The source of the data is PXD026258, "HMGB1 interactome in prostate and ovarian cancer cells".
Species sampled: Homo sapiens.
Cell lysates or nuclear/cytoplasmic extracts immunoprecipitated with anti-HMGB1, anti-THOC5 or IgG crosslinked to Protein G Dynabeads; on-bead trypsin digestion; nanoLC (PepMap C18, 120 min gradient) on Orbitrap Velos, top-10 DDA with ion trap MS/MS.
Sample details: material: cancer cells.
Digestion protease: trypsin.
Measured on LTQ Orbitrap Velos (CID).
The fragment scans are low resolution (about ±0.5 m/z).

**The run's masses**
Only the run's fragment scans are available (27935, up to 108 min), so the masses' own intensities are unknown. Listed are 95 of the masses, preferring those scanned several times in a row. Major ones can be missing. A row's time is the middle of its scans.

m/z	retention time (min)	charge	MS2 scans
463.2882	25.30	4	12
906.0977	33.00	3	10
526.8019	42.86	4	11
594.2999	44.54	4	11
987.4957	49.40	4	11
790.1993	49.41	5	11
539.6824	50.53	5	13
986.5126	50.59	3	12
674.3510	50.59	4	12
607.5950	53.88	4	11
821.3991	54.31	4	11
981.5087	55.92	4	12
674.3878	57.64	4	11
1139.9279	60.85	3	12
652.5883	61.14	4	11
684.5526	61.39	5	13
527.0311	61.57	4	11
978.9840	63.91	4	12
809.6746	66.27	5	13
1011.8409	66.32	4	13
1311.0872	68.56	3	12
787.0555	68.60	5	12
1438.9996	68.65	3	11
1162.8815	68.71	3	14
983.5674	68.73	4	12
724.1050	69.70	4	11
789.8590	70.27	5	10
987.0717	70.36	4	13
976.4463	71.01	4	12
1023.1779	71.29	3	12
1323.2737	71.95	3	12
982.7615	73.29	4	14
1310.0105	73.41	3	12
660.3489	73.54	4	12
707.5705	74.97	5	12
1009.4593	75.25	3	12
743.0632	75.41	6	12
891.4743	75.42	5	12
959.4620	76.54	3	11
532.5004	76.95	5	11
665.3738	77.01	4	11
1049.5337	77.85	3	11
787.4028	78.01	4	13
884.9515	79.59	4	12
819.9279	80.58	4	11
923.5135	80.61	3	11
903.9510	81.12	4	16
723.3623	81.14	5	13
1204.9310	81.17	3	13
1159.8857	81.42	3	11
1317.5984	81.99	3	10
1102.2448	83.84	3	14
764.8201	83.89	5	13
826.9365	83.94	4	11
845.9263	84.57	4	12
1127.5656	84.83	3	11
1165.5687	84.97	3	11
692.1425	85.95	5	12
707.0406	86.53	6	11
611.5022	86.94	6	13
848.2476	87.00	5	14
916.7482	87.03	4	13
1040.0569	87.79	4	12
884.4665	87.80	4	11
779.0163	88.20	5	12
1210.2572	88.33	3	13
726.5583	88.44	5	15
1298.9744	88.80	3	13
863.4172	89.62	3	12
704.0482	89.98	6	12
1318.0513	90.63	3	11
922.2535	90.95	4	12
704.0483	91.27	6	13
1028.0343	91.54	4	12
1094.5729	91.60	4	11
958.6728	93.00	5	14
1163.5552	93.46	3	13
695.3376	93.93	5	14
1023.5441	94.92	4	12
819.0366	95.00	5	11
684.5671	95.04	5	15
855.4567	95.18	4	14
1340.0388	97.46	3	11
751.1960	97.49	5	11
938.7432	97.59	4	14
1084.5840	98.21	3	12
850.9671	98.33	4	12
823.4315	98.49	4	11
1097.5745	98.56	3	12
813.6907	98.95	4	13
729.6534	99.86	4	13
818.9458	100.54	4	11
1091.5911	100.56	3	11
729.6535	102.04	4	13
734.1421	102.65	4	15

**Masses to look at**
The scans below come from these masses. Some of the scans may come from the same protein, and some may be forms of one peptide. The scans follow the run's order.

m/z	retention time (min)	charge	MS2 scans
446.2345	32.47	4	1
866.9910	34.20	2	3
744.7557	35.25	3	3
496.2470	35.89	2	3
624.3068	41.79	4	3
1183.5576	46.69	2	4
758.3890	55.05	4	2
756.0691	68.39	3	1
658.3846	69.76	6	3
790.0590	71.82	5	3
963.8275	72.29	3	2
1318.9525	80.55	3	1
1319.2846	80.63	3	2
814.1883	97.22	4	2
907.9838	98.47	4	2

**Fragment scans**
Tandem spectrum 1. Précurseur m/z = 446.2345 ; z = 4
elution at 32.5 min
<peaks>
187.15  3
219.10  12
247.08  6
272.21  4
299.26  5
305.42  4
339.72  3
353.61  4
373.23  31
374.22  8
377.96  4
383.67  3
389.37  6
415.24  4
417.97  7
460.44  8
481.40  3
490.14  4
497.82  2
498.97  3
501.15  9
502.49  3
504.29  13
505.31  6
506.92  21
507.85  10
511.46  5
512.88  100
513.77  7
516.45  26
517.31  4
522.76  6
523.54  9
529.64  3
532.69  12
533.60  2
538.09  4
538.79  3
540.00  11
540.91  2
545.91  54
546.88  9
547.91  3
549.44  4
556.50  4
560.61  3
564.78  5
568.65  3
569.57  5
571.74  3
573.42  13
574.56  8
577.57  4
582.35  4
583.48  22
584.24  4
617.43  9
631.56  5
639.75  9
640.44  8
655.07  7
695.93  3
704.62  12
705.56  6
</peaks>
What each peak is: 512.88 = y(12)+++ | 545.91 = y(13)+++ | 373.23 = y(3)+ | 516.45 = y(8)++ | 583.48 = b(9)++ | 573.42 = y(9)++ | 504.29 = y(4)+ | 219.10 = a(2)+ | 704.62 = y(11)++ | 617.43 = y(5)+ | 639.75 = b(10)++ | 374.22 = y(3)+ iso1 | 247.08 = b(2)+ | 505.31 = y(4)+ iso1
Best match: FVKVYNYNHLMPTR, probability 99%
Source protein: Large ribosomal subunit protein eL27 (RPL27, P61353)

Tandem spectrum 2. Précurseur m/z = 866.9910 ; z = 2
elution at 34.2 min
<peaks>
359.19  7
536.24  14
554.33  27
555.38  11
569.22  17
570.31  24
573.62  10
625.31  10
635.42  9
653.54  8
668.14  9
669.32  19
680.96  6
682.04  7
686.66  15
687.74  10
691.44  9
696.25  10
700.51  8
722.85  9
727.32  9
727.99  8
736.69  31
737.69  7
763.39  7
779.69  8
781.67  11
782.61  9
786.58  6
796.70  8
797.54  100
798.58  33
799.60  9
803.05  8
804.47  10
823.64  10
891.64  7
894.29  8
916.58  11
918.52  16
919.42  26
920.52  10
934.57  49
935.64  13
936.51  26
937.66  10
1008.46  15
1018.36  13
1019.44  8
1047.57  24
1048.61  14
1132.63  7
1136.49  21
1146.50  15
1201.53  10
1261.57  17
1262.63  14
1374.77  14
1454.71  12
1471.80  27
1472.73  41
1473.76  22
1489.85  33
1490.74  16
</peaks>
What each peak is: 797.54 = y(8)+ | 934.57 = y(9)+ | 1472.73 = b(14)-NH3+ | 1489.85 = b(14)+ | 798.58 = y(8)+ iso1 | 1471.80 = b(14)-H2O+ | 919.42 = b(8)-NH3+ | 936.51 = b(8)+ | 1047.57 = y(10)+ | 570.31 = b(5)-NH3+ | 669.32 = b(6)-NH3+ | 569.22 = b(5)-H2O+ | 1261.57 = y(12)+ | 1490.74 = b(14)+ iso1 | 918.52 = b(8)-H2O+ | 1146.50 = y(11)+ | 1048.61 = y(10)+ iso1 | 1374.77 = y(13)+ | 1262.63 = y(12)+ iso1 | 935.64 = y(9)+ iso1 | 916.58 = y(9)-H2O+ | 625.31 = y(6)-H2O+ | 937.66 = b(8)+ iso1 | 920.52 = b(8)-NH3+ iso1 | 1201.53 = b(11)-NH3+ | 779.69 = y(8)-H2O+ | 700.51 = y(7)+ | 803.05 = y(15)++ | 359.19 = b(3)+
Best match: QMVIDVLHPGKATVPK, probability 99%
Source protein: Small ribosomal subunit protein eS24 (RPS24, P62847)

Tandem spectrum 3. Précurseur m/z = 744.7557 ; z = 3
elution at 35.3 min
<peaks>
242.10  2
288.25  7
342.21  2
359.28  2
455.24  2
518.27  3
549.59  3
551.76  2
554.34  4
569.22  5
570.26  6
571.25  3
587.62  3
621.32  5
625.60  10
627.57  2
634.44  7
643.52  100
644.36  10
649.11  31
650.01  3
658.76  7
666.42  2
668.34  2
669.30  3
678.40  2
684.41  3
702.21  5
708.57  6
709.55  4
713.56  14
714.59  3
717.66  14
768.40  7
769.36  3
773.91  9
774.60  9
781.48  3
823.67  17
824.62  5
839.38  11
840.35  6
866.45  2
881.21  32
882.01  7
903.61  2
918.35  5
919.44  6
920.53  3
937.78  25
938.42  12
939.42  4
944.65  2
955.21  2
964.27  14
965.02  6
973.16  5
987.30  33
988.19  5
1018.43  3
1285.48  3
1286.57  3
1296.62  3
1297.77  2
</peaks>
What each peak is: 987.30 = y(18)++ | 881.21 = y(16)++ | 649.11 = y(12)++ | 937.78 = y(17)++ | 823.67 = y(15)++ | 964.27 = b(18)-H2O++ | 717.66 = y(13)++ | 625.60 = y(17)+++ | 773.91 = y(14)++ | 288.25 = y(2)+ | 919.44 = b(8)-NH3+ | 570.26 = b(5)-NH3+ | 569.22 = b(5)-H2O+ | 973.16 = b(18)++ | 669.30 = b(6)-NH3+ | 781.48 = b(7)-H2O+ | 1296.62 = y(12)+ | 920.53 = b(8)-NH3+ iso1 | 571.25 = b(5)-NH3+ iso1 | 518.27 = y(4)+ | 668.34 = b(6)-H2O+ | 359.28 = b(3)+ | 1297.77 = y(12)+ iso1 | 342.21 = b(3)-NH3+ | 455.24 = b(4)-NH3+ | 242.10 = b(2)-H2O+
Best match: QMVIDVLHPGKATVPKTEIR, probability 90%
Source protein: Small ribosomal subunit protein eS24 (RPS24, P62847)

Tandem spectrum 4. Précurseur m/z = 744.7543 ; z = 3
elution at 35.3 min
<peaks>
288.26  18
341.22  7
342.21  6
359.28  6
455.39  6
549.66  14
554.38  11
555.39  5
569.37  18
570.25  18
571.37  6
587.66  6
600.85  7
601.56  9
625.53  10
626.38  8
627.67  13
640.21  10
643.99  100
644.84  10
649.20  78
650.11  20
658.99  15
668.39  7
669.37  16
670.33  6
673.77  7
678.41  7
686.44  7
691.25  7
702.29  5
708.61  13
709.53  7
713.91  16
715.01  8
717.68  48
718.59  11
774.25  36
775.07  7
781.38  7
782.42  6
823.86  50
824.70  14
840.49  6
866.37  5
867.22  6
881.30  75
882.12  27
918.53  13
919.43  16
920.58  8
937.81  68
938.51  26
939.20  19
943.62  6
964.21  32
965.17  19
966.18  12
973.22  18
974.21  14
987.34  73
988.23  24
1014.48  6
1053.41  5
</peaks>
Same precursor as scan 3 and at about the same time. The peaks in common include scan 3's y(2)+, y(13)++, y(14)++, y(15)++, y(16)++, y(17)++, y(17)+++ and y(18)++.
What each peak is: 649.20 = y(12)++ or b(18)+++ | 881.30 = y(16)++ | 987.34 = y(18)++ | 937.81 = y(17)++ | 823.86 = y(15)++ | 717.68 = y(13)++ | 774.25 = y(14)++ | 964.21 = b(18)-H2O++ | 288.26 = y(2)+ | 570.25 = b(5)-NH3+ | 569.37 = b(5)-H2O+ | 973.22 = b(18)++ | 669.37 = b(6)-NH3+ | 919.43 = b(8)-NH3+ | 549.66 = y(15)+++ | 708.61 = y(13)-H2O++ | 918.53 = b(8)-H2O+ | 625.53 = y(17)+++ | 920.58 = b(8)-NH3+ iso1 | 686.44 = b(6)+ | 668.39 = b(6)-H2O+ | 341.22 = b(3)-H2O+ | 781.38 = b(7)-H2O+ | 1014.48 = y(9)+ | 670.33 = b(6)-NH3+ iso1 | 359.28 = b(3)+ | 571.37 = b(5)-NH3+ iso1 | 943.62 = y(8)+
Best match: QMVIDVLHPGKATVPKTEIR, probability 99%
Source protein: Small ribosomal subunit protein eS24 (RPS24, P62847)

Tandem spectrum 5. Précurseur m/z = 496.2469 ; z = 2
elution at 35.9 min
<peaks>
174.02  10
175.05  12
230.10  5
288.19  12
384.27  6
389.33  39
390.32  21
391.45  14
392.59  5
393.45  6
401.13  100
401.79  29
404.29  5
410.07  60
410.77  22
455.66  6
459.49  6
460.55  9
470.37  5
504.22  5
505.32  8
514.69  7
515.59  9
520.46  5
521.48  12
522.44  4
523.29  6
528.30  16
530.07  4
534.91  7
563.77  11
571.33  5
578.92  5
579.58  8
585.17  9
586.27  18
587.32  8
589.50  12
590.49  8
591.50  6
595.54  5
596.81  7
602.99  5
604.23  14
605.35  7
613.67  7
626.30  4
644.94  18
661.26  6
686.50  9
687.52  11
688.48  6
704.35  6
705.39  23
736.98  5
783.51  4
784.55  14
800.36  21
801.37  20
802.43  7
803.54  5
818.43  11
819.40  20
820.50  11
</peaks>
What each peak is: 410.07 = y(7)++ | 389.33 = y(3)+ | 800.36 = b(7)-NH3+ or y(7)-H2O+ | 586.27 = b(5)-NH3+ | 589.50 = y(5)+ | 175.05 = y(1)+ | 288.19 = y(2)+ or b(2)+ | 818.43 = y(7)+ | 174.02 = b(1)+ | 585.17 = b(5)-H2O+ | 587.32 = b(5)-NH3+ iso1 | 504.22 = b(4)+ | 571.33 = y(5)-H2O+ | 470.37 = y(4)-H2O+
Best match: [+26.0157]-M[+15.9949]NDTVTIR, probability 90%
Source protein: Small ribosomal subunit protein eS24 (RPS24, P62847)

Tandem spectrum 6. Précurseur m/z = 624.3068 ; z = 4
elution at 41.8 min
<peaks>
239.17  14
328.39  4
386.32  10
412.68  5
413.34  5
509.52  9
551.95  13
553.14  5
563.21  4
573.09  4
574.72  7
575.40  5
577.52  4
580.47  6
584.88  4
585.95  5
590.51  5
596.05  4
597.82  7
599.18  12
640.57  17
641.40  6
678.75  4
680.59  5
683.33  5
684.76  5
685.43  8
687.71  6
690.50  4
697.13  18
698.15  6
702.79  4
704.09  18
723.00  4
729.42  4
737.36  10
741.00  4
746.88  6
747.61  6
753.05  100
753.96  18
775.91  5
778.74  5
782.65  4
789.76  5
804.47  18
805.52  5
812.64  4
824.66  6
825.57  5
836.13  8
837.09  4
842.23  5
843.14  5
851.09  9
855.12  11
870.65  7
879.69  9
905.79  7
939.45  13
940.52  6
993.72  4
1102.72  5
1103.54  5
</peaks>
What each peak is: 753.05 = y(21)+++ | 697.13 = b(14)++ | 804.47 = y(14)++ | 704.09 = y(20)+++ | 640.57 = b(13)++ | 239.17 = b(2)+ | 551.95 = y(9)++ or b(16)-H2O+++ | 939.45 = y(8)+ | 855.12 = y(15)++ | 386.32 = b(3)+ | 737.36 = y(6)+ | 509.52 = y(4)+ | 879.69 = b(17)++ | 685.43 = b(7)+ | 836.13 = b(16)++ | 824.66 = y(7)+ | 940.52 = y(8)+ iso1 | 1102.72 = y(9)+ | 993.72 = b(19)++
Best match: THFGGGKTTGFGMIYDSLDYAKK, probability 99%
Source protein: Small ribosomal subunit protein eS24 (RPS24, P62847)

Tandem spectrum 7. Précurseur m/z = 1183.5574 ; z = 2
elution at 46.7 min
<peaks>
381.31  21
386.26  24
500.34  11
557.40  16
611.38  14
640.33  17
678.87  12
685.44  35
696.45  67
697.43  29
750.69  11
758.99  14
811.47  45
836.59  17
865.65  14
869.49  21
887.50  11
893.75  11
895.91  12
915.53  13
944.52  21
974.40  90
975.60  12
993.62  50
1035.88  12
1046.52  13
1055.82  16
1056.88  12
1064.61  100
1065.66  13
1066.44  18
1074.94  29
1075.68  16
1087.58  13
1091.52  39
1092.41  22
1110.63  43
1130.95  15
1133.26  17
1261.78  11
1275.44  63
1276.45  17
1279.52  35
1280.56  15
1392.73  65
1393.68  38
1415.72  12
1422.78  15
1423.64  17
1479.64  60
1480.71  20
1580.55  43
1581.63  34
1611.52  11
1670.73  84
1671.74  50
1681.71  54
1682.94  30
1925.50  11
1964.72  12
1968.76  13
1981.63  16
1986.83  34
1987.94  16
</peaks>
Relative to scan 6, this peptide measures about 128.10 Da lighter. Recurring here: that scan's b(3)+, b(7)+, b(13)++ and b(19)++. Moved by the same mass: scan 6's y(4)+ to 381.31 (y(3)+ here), y(7)+ to 696.45 (y(6)+ here), y(8)+ to 811.47 (y(7)+ here), y(9)+ to 974.40 (y(8)+ here).
What each peak is: 1064.61 = y(20)++ | 974.40 = y(8)+ | 1670.73 = b(16)+ | 696.45 = y(6)+ | 1392.73 = b(14)+ | 1275.44 = y(11)+ | 1479.64 = y(13)+ | 1681.71 = y(15)+ | 993.62 = b(19)++ | 1671.74 = b(16)+ iso1 | 811.47 = y(7)+ | 1110.63 = b(21)++ | 1580.55 = y(14)+ | 1091.52 = b(11)+ | 1393.68 = b(14)+ iso1 | 685.44 = b(7)+ | 1279.52 = b(13)+ | 1581.63 = y(14)+ iso1 | 1074.94 = b(20)++ | 697.43 = y(6)+ iso1 | 386.26 = b(3)+ | 1092.41 = b(11)+ iso1 | 944.52 = b(10)+ | 381.31 = y(3)+ | 869.49 = b(9)-H2O+ | 1480.71 = y(13)+ iso1 | 640.33 = b(13)++ | 1276.45 = y(11)+ iso1 | 1133.26 = y(21)++ | 557.40 = b(6)+ | 1422.78 = y(12)+ | 1280.56 = b(13)+ iso1 | 1087.58 = y(9)+ | 1968.76 = b(19)-NH3+ | 975.60 = y(8)+ iso1 | 887.50 = b(9)+ | 500.34 = b(5)+
Best match: THFGGGKTTGFGMIYDSLDYAK, probability 99%
Source protein: Small ribosomal subunit protein eS24 (RPS24, P62847)

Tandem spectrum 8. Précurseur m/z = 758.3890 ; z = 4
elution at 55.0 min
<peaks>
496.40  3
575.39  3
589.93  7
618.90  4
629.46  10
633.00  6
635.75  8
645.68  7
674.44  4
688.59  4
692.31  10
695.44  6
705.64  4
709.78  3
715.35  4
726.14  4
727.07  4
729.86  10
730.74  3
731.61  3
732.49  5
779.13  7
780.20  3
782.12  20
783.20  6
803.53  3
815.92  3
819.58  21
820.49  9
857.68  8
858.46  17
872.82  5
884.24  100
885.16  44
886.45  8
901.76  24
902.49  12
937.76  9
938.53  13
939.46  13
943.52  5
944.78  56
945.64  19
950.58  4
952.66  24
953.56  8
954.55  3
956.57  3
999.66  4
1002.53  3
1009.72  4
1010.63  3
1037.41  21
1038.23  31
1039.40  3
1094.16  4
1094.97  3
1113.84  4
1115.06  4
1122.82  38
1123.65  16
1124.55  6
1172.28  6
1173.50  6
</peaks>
What each peak is: 884.24 = y(14)++ | 944.78 = y(24)+++ | 1122.82 = y(19)++ | 952.66 = y(15)++ | 901.76 = y(23)+++ | 1037.41 = y(17)++ | 819.58 = y(21)+++ | 782.12 = y(20)+++ | 939.46 = b(9)-H2O+ | 692.31 = y(17)+++ | 1172.28 = y(20)++ | 1094.16 = y(18)++ | 674.44 = y(5)+ | 575.39 = b(5)+ | 803.53 = y(6)+
Best match: AKEMDLVGLGLHPLFSSRFEEEELQR, probability 99%
Source protein: ATP-dependent RNA helicase DDX54 (DDX54, Q8TDD1)

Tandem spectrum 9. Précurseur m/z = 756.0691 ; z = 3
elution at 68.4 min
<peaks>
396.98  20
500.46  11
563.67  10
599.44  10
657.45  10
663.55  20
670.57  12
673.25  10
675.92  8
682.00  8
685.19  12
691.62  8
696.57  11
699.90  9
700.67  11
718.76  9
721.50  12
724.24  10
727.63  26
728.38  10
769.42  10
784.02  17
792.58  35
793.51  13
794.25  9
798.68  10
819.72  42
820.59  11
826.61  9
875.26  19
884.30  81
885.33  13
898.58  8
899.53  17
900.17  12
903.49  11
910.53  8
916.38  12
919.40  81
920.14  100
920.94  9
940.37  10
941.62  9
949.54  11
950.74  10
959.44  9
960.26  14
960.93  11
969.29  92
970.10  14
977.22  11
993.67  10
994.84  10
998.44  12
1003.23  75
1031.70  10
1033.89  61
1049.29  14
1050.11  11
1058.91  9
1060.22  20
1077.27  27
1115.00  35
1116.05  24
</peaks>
What each peak is: 969.29 = y(19)++ | 919.40 = y(18)++ | 884.30 = y(17)++ | 1003.23 = b(19)++ | 1033.89 = y(20)++ | 819.72 = y(16)++ | 1077.27 = y(21)++ | 727.63 = y(14)++ | 1060.22 = b(21)++ | 663.55 = y(13)++ | 784.02 = y(15)++ | 685.19 = b(13)++ | 1031.70 = b(20)++ | 599.44 = y(6)+ | 769.42 = y(8)+ | 959.44 = b(18)++ | 898.58 = y(9)+
Best match: LSEVAEAIQTVKVEVAHISGGE, probability 99%
Source protein: Zinc finger and BTB domain-containing protein 11 (ZBTB11, O95625)

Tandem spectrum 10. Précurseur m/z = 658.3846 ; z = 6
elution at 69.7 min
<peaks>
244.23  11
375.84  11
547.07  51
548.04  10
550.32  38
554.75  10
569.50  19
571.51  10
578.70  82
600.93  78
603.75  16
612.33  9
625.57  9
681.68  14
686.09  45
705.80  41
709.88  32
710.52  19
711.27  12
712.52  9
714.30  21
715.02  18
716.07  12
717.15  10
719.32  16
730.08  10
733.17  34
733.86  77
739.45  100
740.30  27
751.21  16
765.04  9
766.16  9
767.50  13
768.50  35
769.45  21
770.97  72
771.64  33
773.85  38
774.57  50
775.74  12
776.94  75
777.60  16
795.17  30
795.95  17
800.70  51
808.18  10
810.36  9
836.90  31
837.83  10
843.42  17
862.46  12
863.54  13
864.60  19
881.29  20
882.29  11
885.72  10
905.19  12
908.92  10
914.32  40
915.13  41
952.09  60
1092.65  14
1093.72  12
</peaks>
What each peak is: 739.45 = b(20)+++ | 776.94 = b(21)+++ | 952.09 = b(27)+++ | 800.70 = y(24)+++ or b(22)+++ | 547.07 = y(10)++ | 914.32 = b(26)+++ | 773.85 = b(13)++ or y(15)++ | 768.50 = y(7)+ | 769.45 = y(7)+ iso1 | 569.50 = y(5)+ | 864.60 = y(8)-NH3+ | 843.42 = b(23)+++ | 681.68 = y(13)++ | 1092.65 = y(10)+ | 863.54 = y(8)-H2O+ | 1093.72 = y(10)+ iso1 | 862.46 = b(24)+++ | 244.23 = y(2)+
Best match: HLQLAIRNDEELNKLLGGVTIAQGGVLPNIQAVLLPK, probability 90%
Source protein: Histone H2AX (H2AX, P16104) (or a close relative)

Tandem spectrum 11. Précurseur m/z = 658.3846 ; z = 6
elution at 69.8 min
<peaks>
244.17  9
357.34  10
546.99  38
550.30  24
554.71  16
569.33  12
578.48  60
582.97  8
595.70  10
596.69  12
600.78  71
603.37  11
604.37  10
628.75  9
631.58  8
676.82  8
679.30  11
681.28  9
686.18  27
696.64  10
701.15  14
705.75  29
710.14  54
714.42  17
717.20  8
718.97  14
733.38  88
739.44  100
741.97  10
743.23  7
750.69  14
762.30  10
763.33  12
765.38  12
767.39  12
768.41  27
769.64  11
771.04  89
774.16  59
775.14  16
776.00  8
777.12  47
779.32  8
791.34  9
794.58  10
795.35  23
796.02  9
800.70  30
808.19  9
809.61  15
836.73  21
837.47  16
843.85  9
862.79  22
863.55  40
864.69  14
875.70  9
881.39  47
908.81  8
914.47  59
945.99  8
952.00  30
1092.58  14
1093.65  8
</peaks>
Same precursor as scan 10 and at about the same time. The peaks in common include that scan's b(21)+++, b(26)+++, b(27)+++, y(2)+, y(5)+, y(7)+, y(10)+ and y(10)++.
What each peak is: 739.44 = b(20)+++ | 774.16 = b(13)++ or y(15)++ | 914.47 = b(26)+++ | 710.14 = y(14)++ | 777.12 = b(21)+++ | 881.39 = y(8)+ or b(25)+++ | 863.55 = y(8)-H2O+ | 546.99 = y(10)++ | 952.00 = b(27)+++ | 768.41 = y(7)+ | 809.61 = y(16)++ | 864.69 = y(8)-H2O+ iso1 | 1092.58 = y(10)+ | 569.33 = y(5)+ | 603.37 = y(11)++ | 357.34 = y(3)+ | 244.17 = y(2)+ | 1093.65 = y(10)+ iso1 | 717.20 = b(12)++
Best match: HLQLAIRNDEELNKLLGGVTIAQGGVLPNIQAVLLPK, probability 99%
Source protein: Histone H2AX (H2AX, P16104) (or a close relative)

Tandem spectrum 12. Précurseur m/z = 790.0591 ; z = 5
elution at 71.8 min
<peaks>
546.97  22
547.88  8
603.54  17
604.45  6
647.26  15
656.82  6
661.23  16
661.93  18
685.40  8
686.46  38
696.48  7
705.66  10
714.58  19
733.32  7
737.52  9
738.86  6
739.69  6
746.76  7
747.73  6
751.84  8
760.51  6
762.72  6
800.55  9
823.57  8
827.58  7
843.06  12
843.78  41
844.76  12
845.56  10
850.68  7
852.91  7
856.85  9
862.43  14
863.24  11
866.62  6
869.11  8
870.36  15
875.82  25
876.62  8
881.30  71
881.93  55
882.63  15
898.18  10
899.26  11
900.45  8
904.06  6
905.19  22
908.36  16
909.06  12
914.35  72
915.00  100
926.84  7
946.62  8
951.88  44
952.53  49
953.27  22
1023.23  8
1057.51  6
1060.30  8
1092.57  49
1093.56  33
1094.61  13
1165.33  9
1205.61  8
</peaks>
What each peak is: nothing assigned
Best match: unknown

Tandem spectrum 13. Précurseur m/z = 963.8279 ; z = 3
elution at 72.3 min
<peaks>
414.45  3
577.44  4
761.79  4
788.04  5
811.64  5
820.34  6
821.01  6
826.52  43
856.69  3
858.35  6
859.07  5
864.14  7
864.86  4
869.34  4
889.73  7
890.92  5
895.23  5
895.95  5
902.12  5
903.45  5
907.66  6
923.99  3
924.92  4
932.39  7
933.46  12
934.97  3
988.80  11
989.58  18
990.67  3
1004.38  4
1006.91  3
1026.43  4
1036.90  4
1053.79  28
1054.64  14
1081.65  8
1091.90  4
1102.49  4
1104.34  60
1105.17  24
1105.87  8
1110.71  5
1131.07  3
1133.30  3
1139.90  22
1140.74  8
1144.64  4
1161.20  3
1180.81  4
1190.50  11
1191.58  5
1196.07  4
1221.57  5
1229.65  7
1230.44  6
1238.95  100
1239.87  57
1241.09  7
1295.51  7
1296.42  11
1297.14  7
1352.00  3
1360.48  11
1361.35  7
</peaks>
What each peak is: 1238.95 = y(23)++ | 1104.34 = y(20)++ | 826.52 = y(23)+++ | 1053.79 = y(19)++ | 1139.90 = y(21)++ | 1360.48 = y(25)++ | 1190.50 = y(22)++ | 988.80 = y(18)++ | 1144.64 = y(10)-NH3+ | 1026.43 = b(10)+
Best match: AVENPTATEIQDVCSAVGLNVFLEKNK, probability 90%
Source protein: Signal recognition particle 19 kDa protein (SRP19, P09132)

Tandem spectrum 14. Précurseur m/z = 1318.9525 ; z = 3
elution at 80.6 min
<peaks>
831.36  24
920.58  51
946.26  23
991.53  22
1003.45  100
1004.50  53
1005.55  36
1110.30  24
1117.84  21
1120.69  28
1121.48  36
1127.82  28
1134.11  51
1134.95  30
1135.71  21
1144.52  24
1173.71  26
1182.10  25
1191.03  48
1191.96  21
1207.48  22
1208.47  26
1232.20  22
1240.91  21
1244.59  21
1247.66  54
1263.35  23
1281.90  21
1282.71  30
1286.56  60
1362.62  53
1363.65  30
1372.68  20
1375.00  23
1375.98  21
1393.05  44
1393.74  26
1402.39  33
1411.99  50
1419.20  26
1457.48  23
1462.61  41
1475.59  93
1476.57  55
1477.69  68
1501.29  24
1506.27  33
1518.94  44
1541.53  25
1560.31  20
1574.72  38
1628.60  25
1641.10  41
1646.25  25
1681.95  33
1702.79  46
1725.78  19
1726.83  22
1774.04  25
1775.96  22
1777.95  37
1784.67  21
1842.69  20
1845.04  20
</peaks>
What each peak is: 1003.45 = y(9)+ | 1475.59 = y(13)+ | 1476.57 = y(13)+ iso1 | 1247.66 = y(11)+ | 1362.62 = y(12)+ | 1004.50 = y(9)+ iso1 | 920.58 = b(8)+ | 1191.03 = b(24)++ | 1702.79 = y(16)+ | 1574.72 = y(14)+ | 1121.48 = y(33)+++ | 1363.65 = y(12)+ iso1 | 1120.69 = b(10)+ | 1393.74 = b(13)+ | 1774.04 = y(17)+ | 1182.10 = b(24)-H2O++ | 831.36 = y(7)+ | 946.26 = y(8)+ | 1375.00 = y(27)++ | 1726.83 = b(34)++ | 1207.48 = b(11)+ | 1281.90 = y(25)++ | 1240.91 = b(25)++ | 1845.04 = y(18)+ | 1725.78 = b(17)+
Best match: DFDSERGLSISGEGGAFEQQAAGAVLDLMGDEAQNLTR, probability 99%
Source protein: ATP-dependent RNA helicase DDX54 (DDX54, Q8TDD1)

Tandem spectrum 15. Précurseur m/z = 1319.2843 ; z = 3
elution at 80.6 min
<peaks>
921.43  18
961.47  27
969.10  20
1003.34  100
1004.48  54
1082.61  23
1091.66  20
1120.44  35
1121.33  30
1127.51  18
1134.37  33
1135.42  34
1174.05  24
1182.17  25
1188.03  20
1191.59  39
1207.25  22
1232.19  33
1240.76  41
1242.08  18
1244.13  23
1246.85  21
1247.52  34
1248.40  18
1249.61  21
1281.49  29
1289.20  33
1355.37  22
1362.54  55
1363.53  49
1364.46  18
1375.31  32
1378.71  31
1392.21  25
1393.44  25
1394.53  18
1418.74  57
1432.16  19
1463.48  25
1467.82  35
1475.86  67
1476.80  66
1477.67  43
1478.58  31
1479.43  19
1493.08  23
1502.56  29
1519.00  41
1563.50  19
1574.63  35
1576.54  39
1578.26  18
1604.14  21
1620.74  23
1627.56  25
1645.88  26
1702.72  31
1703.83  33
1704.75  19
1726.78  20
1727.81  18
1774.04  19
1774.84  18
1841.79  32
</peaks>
What each peak is: 1003.34 = y(9)+ | 1475.86 = y(13)+ | 1362.54 = y(12)+ | 1004.48 = y(9)+ iso1 | 1363.53 = y(12)+ iso1 | 1240.76 = b(25)++ | 1120.44 = b(10)+ | 1574.63 = y(14)+ | 1247.52 = y(11)+ | 1134.37 = y(10)+ | 1703.83 = y(16)+ iso1 | 1702.72 = y(16)+ | 1121.33 = b(10)+ iso1 | 1281.49 = y(25)++ | 1645.88 = y(15)+ | 1627.56 = b(32)++ or y(15)-H2O+ | 1182.17 = b(24)-H2O++ | 1082.61 = b(21)-H2O++ | 1244.13 = y(24)-H2O++ | 1091.66 = b(21)++ | 1726.78 = b(34)++ | 1774.04 = y(17)+ | 1248.40 = y(11)+ iso1
Best match: DFDSERGLSISGEGGAFEQQAAGAVLDLMGDEAQNLTR as its M+1 isotope, probability 75%; else another sequence or form, probability 25%
Source protein: ATP-dependent RNA helicase DDX54 (DDX54, Q8TDD1), if the peptide is right

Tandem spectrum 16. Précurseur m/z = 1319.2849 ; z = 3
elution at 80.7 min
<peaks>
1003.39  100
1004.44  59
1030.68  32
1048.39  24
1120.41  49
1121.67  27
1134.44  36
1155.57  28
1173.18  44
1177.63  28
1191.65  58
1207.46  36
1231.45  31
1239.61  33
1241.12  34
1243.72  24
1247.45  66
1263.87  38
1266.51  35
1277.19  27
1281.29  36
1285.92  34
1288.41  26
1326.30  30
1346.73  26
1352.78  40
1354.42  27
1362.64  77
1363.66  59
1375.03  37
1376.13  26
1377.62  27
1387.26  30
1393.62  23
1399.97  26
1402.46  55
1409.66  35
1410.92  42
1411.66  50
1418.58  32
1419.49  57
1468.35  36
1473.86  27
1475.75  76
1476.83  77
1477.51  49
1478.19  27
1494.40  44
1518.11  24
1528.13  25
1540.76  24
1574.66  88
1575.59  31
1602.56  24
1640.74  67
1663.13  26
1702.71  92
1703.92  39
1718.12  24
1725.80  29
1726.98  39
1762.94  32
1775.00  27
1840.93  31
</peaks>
What each peak is: 1003.39 = y(9)+ | 1702.71 = y(16)+ | 1574.66 = y(14)+ | 1476.83 = b(29)++ | 1362.64 = y(12)+ | 1475.75 = y(13)+ | 1247.45 = y(11)+ | 1363.66 = y(12)+ iso1 | 1004.44 = y(9)+ iso1 | 1120.41 = b(10)+ | 1410.92 = b(28)++ | 1726.98 = b(34)++ | 1375.03 = y(27)++ | 1134.44 = y(10)+ | 1207.46 = b(11)+ | 1418.58 = y(28)++ | 1575.59 = y(14)+ iso1 | 1725.80 = b(17)+ | 1155.57 = b(23)++ | 1354.42 = b(27)++ | 1663.13 = b(33)++ | 1718.12 = b(34)-NH3++ or b(34)-H2O++ | 1518.11 = y(30)++ | 1393.62 = b(13)+
Best match: DFDSERGLSISGEGGAFEQQAAGAVLDLMGDEAQNLTR as its M+1 isotope, probability 75%; else DFDSERGLSISGEGGAFEQQ[+0.9840]AAGAVLDLMGDEAQNLTR, probability 5%; else DFDSERGLSISGEGGAFEQ[+0.9840]QAAGAVLDLMGDEAQNLTR, probability 5%
Source protein: ATP-dependent RNA helicase DDX54 (DDX54, Q8TDD1)

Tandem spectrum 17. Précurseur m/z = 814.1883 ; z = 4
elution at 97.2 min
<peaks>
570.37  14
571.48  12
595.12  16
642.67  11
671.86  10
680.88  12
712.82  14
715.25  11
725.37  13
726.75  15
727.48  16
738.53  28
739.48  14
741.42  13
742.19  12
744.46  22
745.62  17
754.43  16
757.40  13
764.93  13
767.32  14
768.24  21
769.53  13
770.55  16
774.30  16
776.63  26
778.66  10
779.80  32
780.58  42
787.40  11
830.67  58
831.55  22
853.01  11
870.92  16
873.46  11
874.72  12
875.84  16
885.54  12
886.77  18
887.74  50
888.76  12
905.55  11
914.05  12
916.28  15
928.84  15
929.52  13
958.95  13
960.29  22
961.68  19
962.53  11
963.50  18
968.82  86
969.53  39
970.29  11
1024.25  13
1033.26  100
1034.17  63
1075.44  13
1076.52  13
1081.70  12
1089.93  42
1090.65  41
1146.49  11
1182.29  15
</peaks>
What each peak is: 963.50 = y(8)+ | 741.42 = b(13)++ | 929.52 = b(8)+ | 1081.70 = b(19)++
Best match: LLTPGFHYDVLKPYVAVFTESTRIMLDK, probability 60%; else another sequence or form, probability 40%
Source protein: Cytochrome P450 4B1 (CYP4B1, P13584), if the peptide is right

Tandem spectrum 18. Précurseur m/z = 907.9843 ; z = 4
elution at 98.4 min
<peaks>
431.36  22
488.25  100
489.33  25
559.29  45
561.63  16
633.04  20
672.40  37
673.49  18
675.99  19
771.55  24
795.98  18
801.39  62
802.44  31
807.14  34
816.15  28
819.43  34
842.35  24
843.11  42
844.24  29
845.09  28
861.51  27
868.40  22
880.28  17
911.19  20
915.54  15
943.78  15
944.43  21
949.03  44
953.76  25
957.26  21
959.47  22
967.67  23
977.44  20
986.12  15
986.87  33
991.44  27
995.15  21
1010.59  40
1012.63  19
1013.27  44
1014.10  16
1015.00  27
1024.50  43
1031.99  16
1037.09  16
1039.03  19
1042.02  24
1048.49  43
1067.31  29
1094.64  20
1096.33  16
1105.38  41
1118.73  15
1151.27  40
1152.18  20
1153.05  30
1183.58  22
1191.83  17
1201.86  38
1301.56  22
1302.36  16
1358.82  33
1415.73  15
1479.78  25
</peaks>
What each peak is: 488.25 = y(5)+ | 801.39 = y(8)+ | 559.29 = y(6)+ | 1013.27 = b(20)++ | 1024.50 = b(29)+++ or y(30)+++ | 1151.27 = b(22)++ | 1201.86 = b(23)++ | 672.40 = y(7)+ | 807.14 = b(16)++ | 986.87 = b(28)+++ | 802.44 = y(8)+ iso1 | 489.33 = y(5)+ iso1 | 771.55 = b(15)++ | 842.35 = b(17)++ or a(8)+ | 868.40 = b(25)+++ | 1301.56 = b(25)++ | 431.36 = y(4)+ | 1094.64 = b(21)++ | 675.99 = b(20)+++ | 673.49 = y(7)+ iso1 | 943.78 = b(27)+++
Best match: GHYAERVGAGAPVYLAAVLEYLTAEILELAGNAAR, probability 90%
Source protein: Histone H2AX (H2AX, P16104)

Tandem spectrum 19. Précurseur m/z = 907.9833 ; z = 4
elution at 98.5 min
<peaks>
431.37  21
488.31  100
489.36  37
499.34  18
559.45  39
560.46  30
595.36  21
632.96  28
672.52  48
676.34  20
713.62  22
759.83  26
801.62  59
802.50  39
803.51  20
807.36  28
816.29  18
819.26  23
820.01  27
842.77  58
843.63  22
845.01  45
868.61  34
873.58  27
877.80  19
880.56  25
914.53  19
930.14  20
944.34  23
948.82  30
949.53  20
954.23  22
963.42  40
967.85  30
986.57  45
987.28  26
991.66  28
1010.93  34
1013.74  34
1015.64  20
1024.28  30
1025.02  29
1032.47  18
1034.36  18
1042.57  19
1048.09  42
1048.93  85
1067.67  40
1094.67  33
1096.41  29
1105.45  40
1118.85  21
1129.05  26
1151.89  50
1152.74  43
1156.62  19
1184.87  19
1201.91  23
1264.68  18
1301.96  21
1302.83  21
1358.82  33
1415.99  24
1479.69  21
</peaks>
Same precursor as scan 18 and at about the same time. Recurring here: that scan's b(23)++, b(25)++, b(25)+++, y(4)+, y(5)+, y(6)+, y(7)+ and y(8)+.
What each peak is: 488.31 = y(5)+ | 801.62 = y(8)+ | 842.77 = b(17)++ | 672.52 = y(7)+ | 1048.09 = b(30)+++ | 559.45 = y(6)+ | 802.50 = y(8)+ iso1 | 489.36 = y(5)+ iso1 | 868.61 = b(25)+++ | 1094.67 = b(21)++ | 948.82 = b(19)++ | 632.96 = b(19)+++ | 807.36 = b(16)++ | 1129.05 = b(33)+++ | 1201.91 = b(23)++ | 1301.96 = b(25)++ | 595.36 = b(18)+++ | 1479.69 = b(28)++ | 431.37 = y(4)+ | 914.53 = y(9)+ | 1156.62 = y(11)+
Best match: GHYAERVGAGAPVYLAAVLEYLTAEILELAGNAAR, probability 99%
Source protein: Histone H2AX (H2AX, P16104)

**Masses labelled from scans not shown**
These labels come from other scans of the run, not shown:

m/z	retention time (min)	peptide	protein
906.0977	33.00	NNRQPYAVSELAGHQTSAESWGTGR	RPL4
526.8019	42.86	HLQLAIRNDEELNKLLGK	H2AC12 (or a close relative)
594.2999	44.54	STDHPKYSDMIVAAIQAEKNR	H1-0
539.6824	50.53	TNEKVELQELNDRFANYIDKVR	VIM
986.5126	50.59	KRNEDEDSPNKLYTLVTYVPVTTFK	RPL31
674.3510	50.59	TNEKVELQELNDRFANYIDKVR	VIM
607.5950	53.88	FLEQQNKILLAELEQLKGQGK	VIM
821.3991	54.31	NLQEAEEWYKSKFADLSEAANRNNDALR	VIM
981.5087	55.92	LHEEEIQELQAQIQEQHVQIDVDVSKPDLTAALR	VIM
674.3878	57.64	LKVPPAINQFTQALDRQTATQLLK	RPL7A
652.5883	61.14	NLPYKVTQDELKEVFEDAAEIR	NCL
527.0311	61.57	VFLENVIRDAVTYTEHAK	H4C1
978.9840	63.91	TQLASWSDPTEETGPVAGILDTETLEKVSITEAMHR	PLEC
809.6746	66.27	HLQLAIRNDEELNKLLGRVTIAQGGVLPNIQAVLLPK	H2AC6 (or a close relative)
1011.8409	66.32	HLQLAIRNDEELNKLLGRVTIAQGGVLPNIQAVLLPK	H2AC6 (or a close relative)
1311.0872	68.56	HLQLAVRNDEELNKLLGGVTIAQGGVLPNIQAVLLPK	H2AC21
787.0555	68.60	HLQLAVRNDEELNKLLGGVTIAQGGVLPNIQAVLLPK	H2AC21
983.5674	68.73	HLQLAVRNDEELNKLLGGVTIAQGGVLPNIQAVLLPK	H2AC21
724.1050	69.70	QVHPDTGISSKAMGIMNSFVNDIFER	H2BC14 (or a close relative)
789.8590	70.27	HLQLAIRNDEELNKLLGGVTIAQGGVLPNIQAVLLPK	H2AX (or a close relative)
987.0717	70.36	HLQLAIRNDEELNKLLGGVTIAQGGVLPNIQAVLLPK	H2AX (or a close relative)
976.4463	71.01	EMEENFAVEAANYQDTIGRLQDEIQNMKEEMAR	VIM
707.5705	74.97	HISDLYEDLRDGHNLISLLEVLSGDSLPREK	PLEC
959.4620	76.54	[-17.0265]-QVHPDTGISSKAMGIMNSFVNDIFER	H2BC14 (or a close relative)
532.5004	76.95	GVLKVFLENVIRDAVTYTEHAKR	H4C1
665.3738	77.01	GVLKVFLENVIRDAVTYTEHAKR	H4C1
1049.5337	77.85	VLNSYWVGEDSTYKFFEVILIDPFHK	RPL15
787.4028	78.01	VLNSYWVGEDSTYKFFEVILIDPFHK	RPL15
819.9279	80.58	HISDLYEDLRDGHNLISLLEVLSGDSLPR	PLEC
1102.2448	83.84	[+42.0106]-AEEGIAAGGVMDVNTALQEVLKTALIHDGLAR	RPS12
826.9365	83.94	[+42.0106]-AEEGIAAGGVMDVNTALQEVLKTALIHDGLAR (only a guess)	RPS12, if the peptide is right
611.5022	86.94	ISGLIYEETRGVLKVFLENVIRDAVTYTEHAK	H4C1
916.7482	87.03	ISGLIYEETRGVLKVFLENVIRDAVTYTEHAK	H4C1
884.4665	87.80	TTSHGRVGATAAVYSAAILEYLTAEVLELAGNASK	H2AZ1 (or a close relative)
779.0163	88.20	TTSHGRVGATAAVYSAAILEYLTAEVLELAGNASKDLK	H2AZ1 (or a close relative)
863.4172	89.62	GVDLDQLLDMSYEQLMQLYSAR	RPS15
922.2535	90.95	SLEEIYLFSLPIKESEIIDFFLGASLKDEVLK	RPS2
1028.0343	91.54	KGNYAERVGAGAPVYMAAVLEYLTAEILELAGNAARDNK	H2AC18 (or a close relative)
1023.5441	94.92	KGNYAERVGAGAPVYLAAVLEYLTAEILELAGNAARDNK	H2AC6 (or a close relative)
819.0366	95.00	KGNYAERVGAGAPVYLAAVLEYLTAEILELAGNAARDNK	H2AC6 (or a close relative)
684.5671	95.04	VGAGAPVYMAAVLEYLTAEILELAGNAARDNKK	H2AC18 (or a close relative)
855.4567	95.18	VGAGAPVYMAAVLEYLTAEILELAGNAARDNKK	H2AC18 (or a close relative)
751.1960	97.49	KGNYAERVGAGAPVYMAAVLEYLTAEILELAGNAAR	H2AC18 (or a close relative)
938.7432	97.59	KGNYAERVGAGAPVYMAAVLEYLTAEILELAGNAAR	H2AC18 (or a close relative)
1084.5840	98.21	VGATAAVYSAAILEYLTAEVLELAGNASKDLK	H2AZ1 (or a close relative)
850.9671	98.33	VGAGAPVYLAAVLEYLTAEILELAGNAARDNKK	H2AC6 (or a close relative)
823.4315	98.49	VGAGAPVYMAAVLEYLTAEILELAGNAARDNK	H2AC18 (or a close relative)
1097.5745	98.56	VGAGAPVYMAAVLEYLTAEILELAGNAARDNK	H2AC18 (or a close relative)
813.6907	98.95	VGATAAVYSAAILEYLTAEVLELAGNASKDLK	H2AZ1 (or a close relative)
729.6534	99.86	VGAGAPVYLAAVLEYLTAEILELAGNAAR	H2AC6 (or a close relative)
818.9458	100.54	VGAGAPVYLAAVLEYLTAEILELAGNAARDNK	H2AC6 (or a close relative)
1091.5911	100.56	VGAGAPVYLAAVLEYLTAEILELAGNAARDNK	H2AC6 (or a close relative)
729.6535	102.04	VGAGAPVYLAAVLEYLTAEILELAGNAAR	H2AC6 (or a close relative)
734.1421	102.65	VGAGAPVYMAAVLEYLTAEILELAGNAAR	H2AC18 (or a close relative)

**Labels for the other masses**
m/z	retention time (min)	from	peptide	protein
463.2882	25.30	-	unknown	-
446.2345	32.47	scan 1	FVKVYNYNHLMPTR	RPL27
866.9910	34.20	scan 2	QMVIDVLHPGKATVPK	RPS24
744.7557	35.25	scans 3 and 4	QMVIDVLHPGKATVPKTEIR	RPS24
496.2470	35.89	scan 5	[+26.0157]-M[+15.9949]NDTVTIR	RPS24
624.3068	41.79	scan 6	THFGGGKTTGFGMIYDSLDYAKK	RPS24
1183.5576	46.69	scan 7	THFGGGKTTGFGMIYDSLDYAK	RPS24
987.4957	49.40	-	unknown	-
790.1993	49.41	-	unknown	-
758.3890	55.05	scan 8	AKEMDLVGLGLHPLFSSRFEEEELQR	DDX54
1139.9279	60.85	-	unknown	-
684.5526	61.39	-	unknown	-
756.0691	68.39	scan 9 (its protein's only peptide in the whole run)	LSEVAEAIQTVKVEVAHISGGE	ZBTB11 (rests on one peptide)
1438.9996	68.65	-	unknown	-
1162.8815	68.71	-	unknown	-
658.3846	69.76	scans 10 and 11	HLQLAIRNDEELNKLLGGVTIAQGGVLPNIQAVLLPK	H2AX (or a close relative)
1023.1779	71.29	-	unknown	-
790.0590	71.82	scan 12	unknown	-
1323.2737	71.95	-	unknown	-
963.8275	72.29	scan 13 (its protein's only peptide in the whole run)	AVENPTATEIQDVCSAVGLNVFLEKNK	SRP19 (rests on one peptide)
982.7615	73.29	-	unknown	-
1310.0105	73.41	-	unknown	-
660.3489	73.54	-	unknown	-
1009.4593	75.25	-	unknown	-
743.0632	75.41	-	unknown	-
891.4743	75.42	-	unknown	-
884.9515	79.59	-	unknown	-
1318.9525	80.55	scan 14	DFDSERGLSISGEGGAFEQQAAGAVLDLMGDEAQNLTR	DDX54
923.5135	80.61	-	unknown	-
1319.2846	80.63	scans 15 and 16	DFDSERGLSISGEGGAFEQQAAGAVLDLMGDEAQNLTR as its M+1 isotope (uncertain)	DDX54
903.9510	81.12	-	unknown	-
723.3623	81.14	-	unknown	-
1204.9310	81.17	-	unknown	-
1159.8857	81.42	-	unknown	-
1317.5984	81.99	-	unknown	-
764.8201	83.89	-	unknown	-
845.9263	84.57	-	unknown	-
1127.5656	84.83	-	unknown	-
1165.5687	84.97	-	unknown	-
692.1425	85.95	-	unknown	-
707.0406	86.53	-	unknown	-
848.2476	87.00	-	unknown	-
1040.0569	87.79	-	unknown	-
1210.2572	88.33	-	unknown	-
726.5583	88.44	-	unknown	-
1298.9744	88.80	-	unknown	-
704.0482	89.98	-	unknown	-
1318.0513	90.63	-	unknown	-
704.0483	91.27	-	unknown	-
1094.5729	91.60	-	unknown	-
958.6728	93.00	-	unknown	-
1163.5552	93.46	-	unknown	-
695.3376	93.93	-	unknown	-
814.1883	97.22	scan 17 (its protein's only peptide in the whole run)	LLTPGFHYDVLKPYVAVFTESTRIMLDK (uncertain)	CYP4B1, if the peptide is right (rests on one peptide)
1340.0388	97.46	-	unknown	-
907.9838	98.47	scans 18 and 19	GHYAERVGAGAPVYLAAVLEYLTAEILELAGNAAR	H2AX

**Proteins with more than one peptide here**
- Scans 2, 3, 4, 5, 6 and 7: 5 peptides of Small ribosomal subunit protein eS24 (RPS24, P62847). These scans cover residues 1-8, 22-41 and 62-84 of its 133 residues.
- Scans 8, 14 and 16: 2 peptides of ATP-dependent RNA helicase DDX54 (DDX54, Q8TDD1). These scans cover residues 534-559 and 688-725 of its 881 residues. Scan 15 may belong here too.
- Scans 10, 11, 18 and 19: 2 peptides of Histone H2AX (H2AX, P16104). These scans cover residues 38-72 and 83-119 of its 143 residues. 1 of the peptides could also come from a close relative.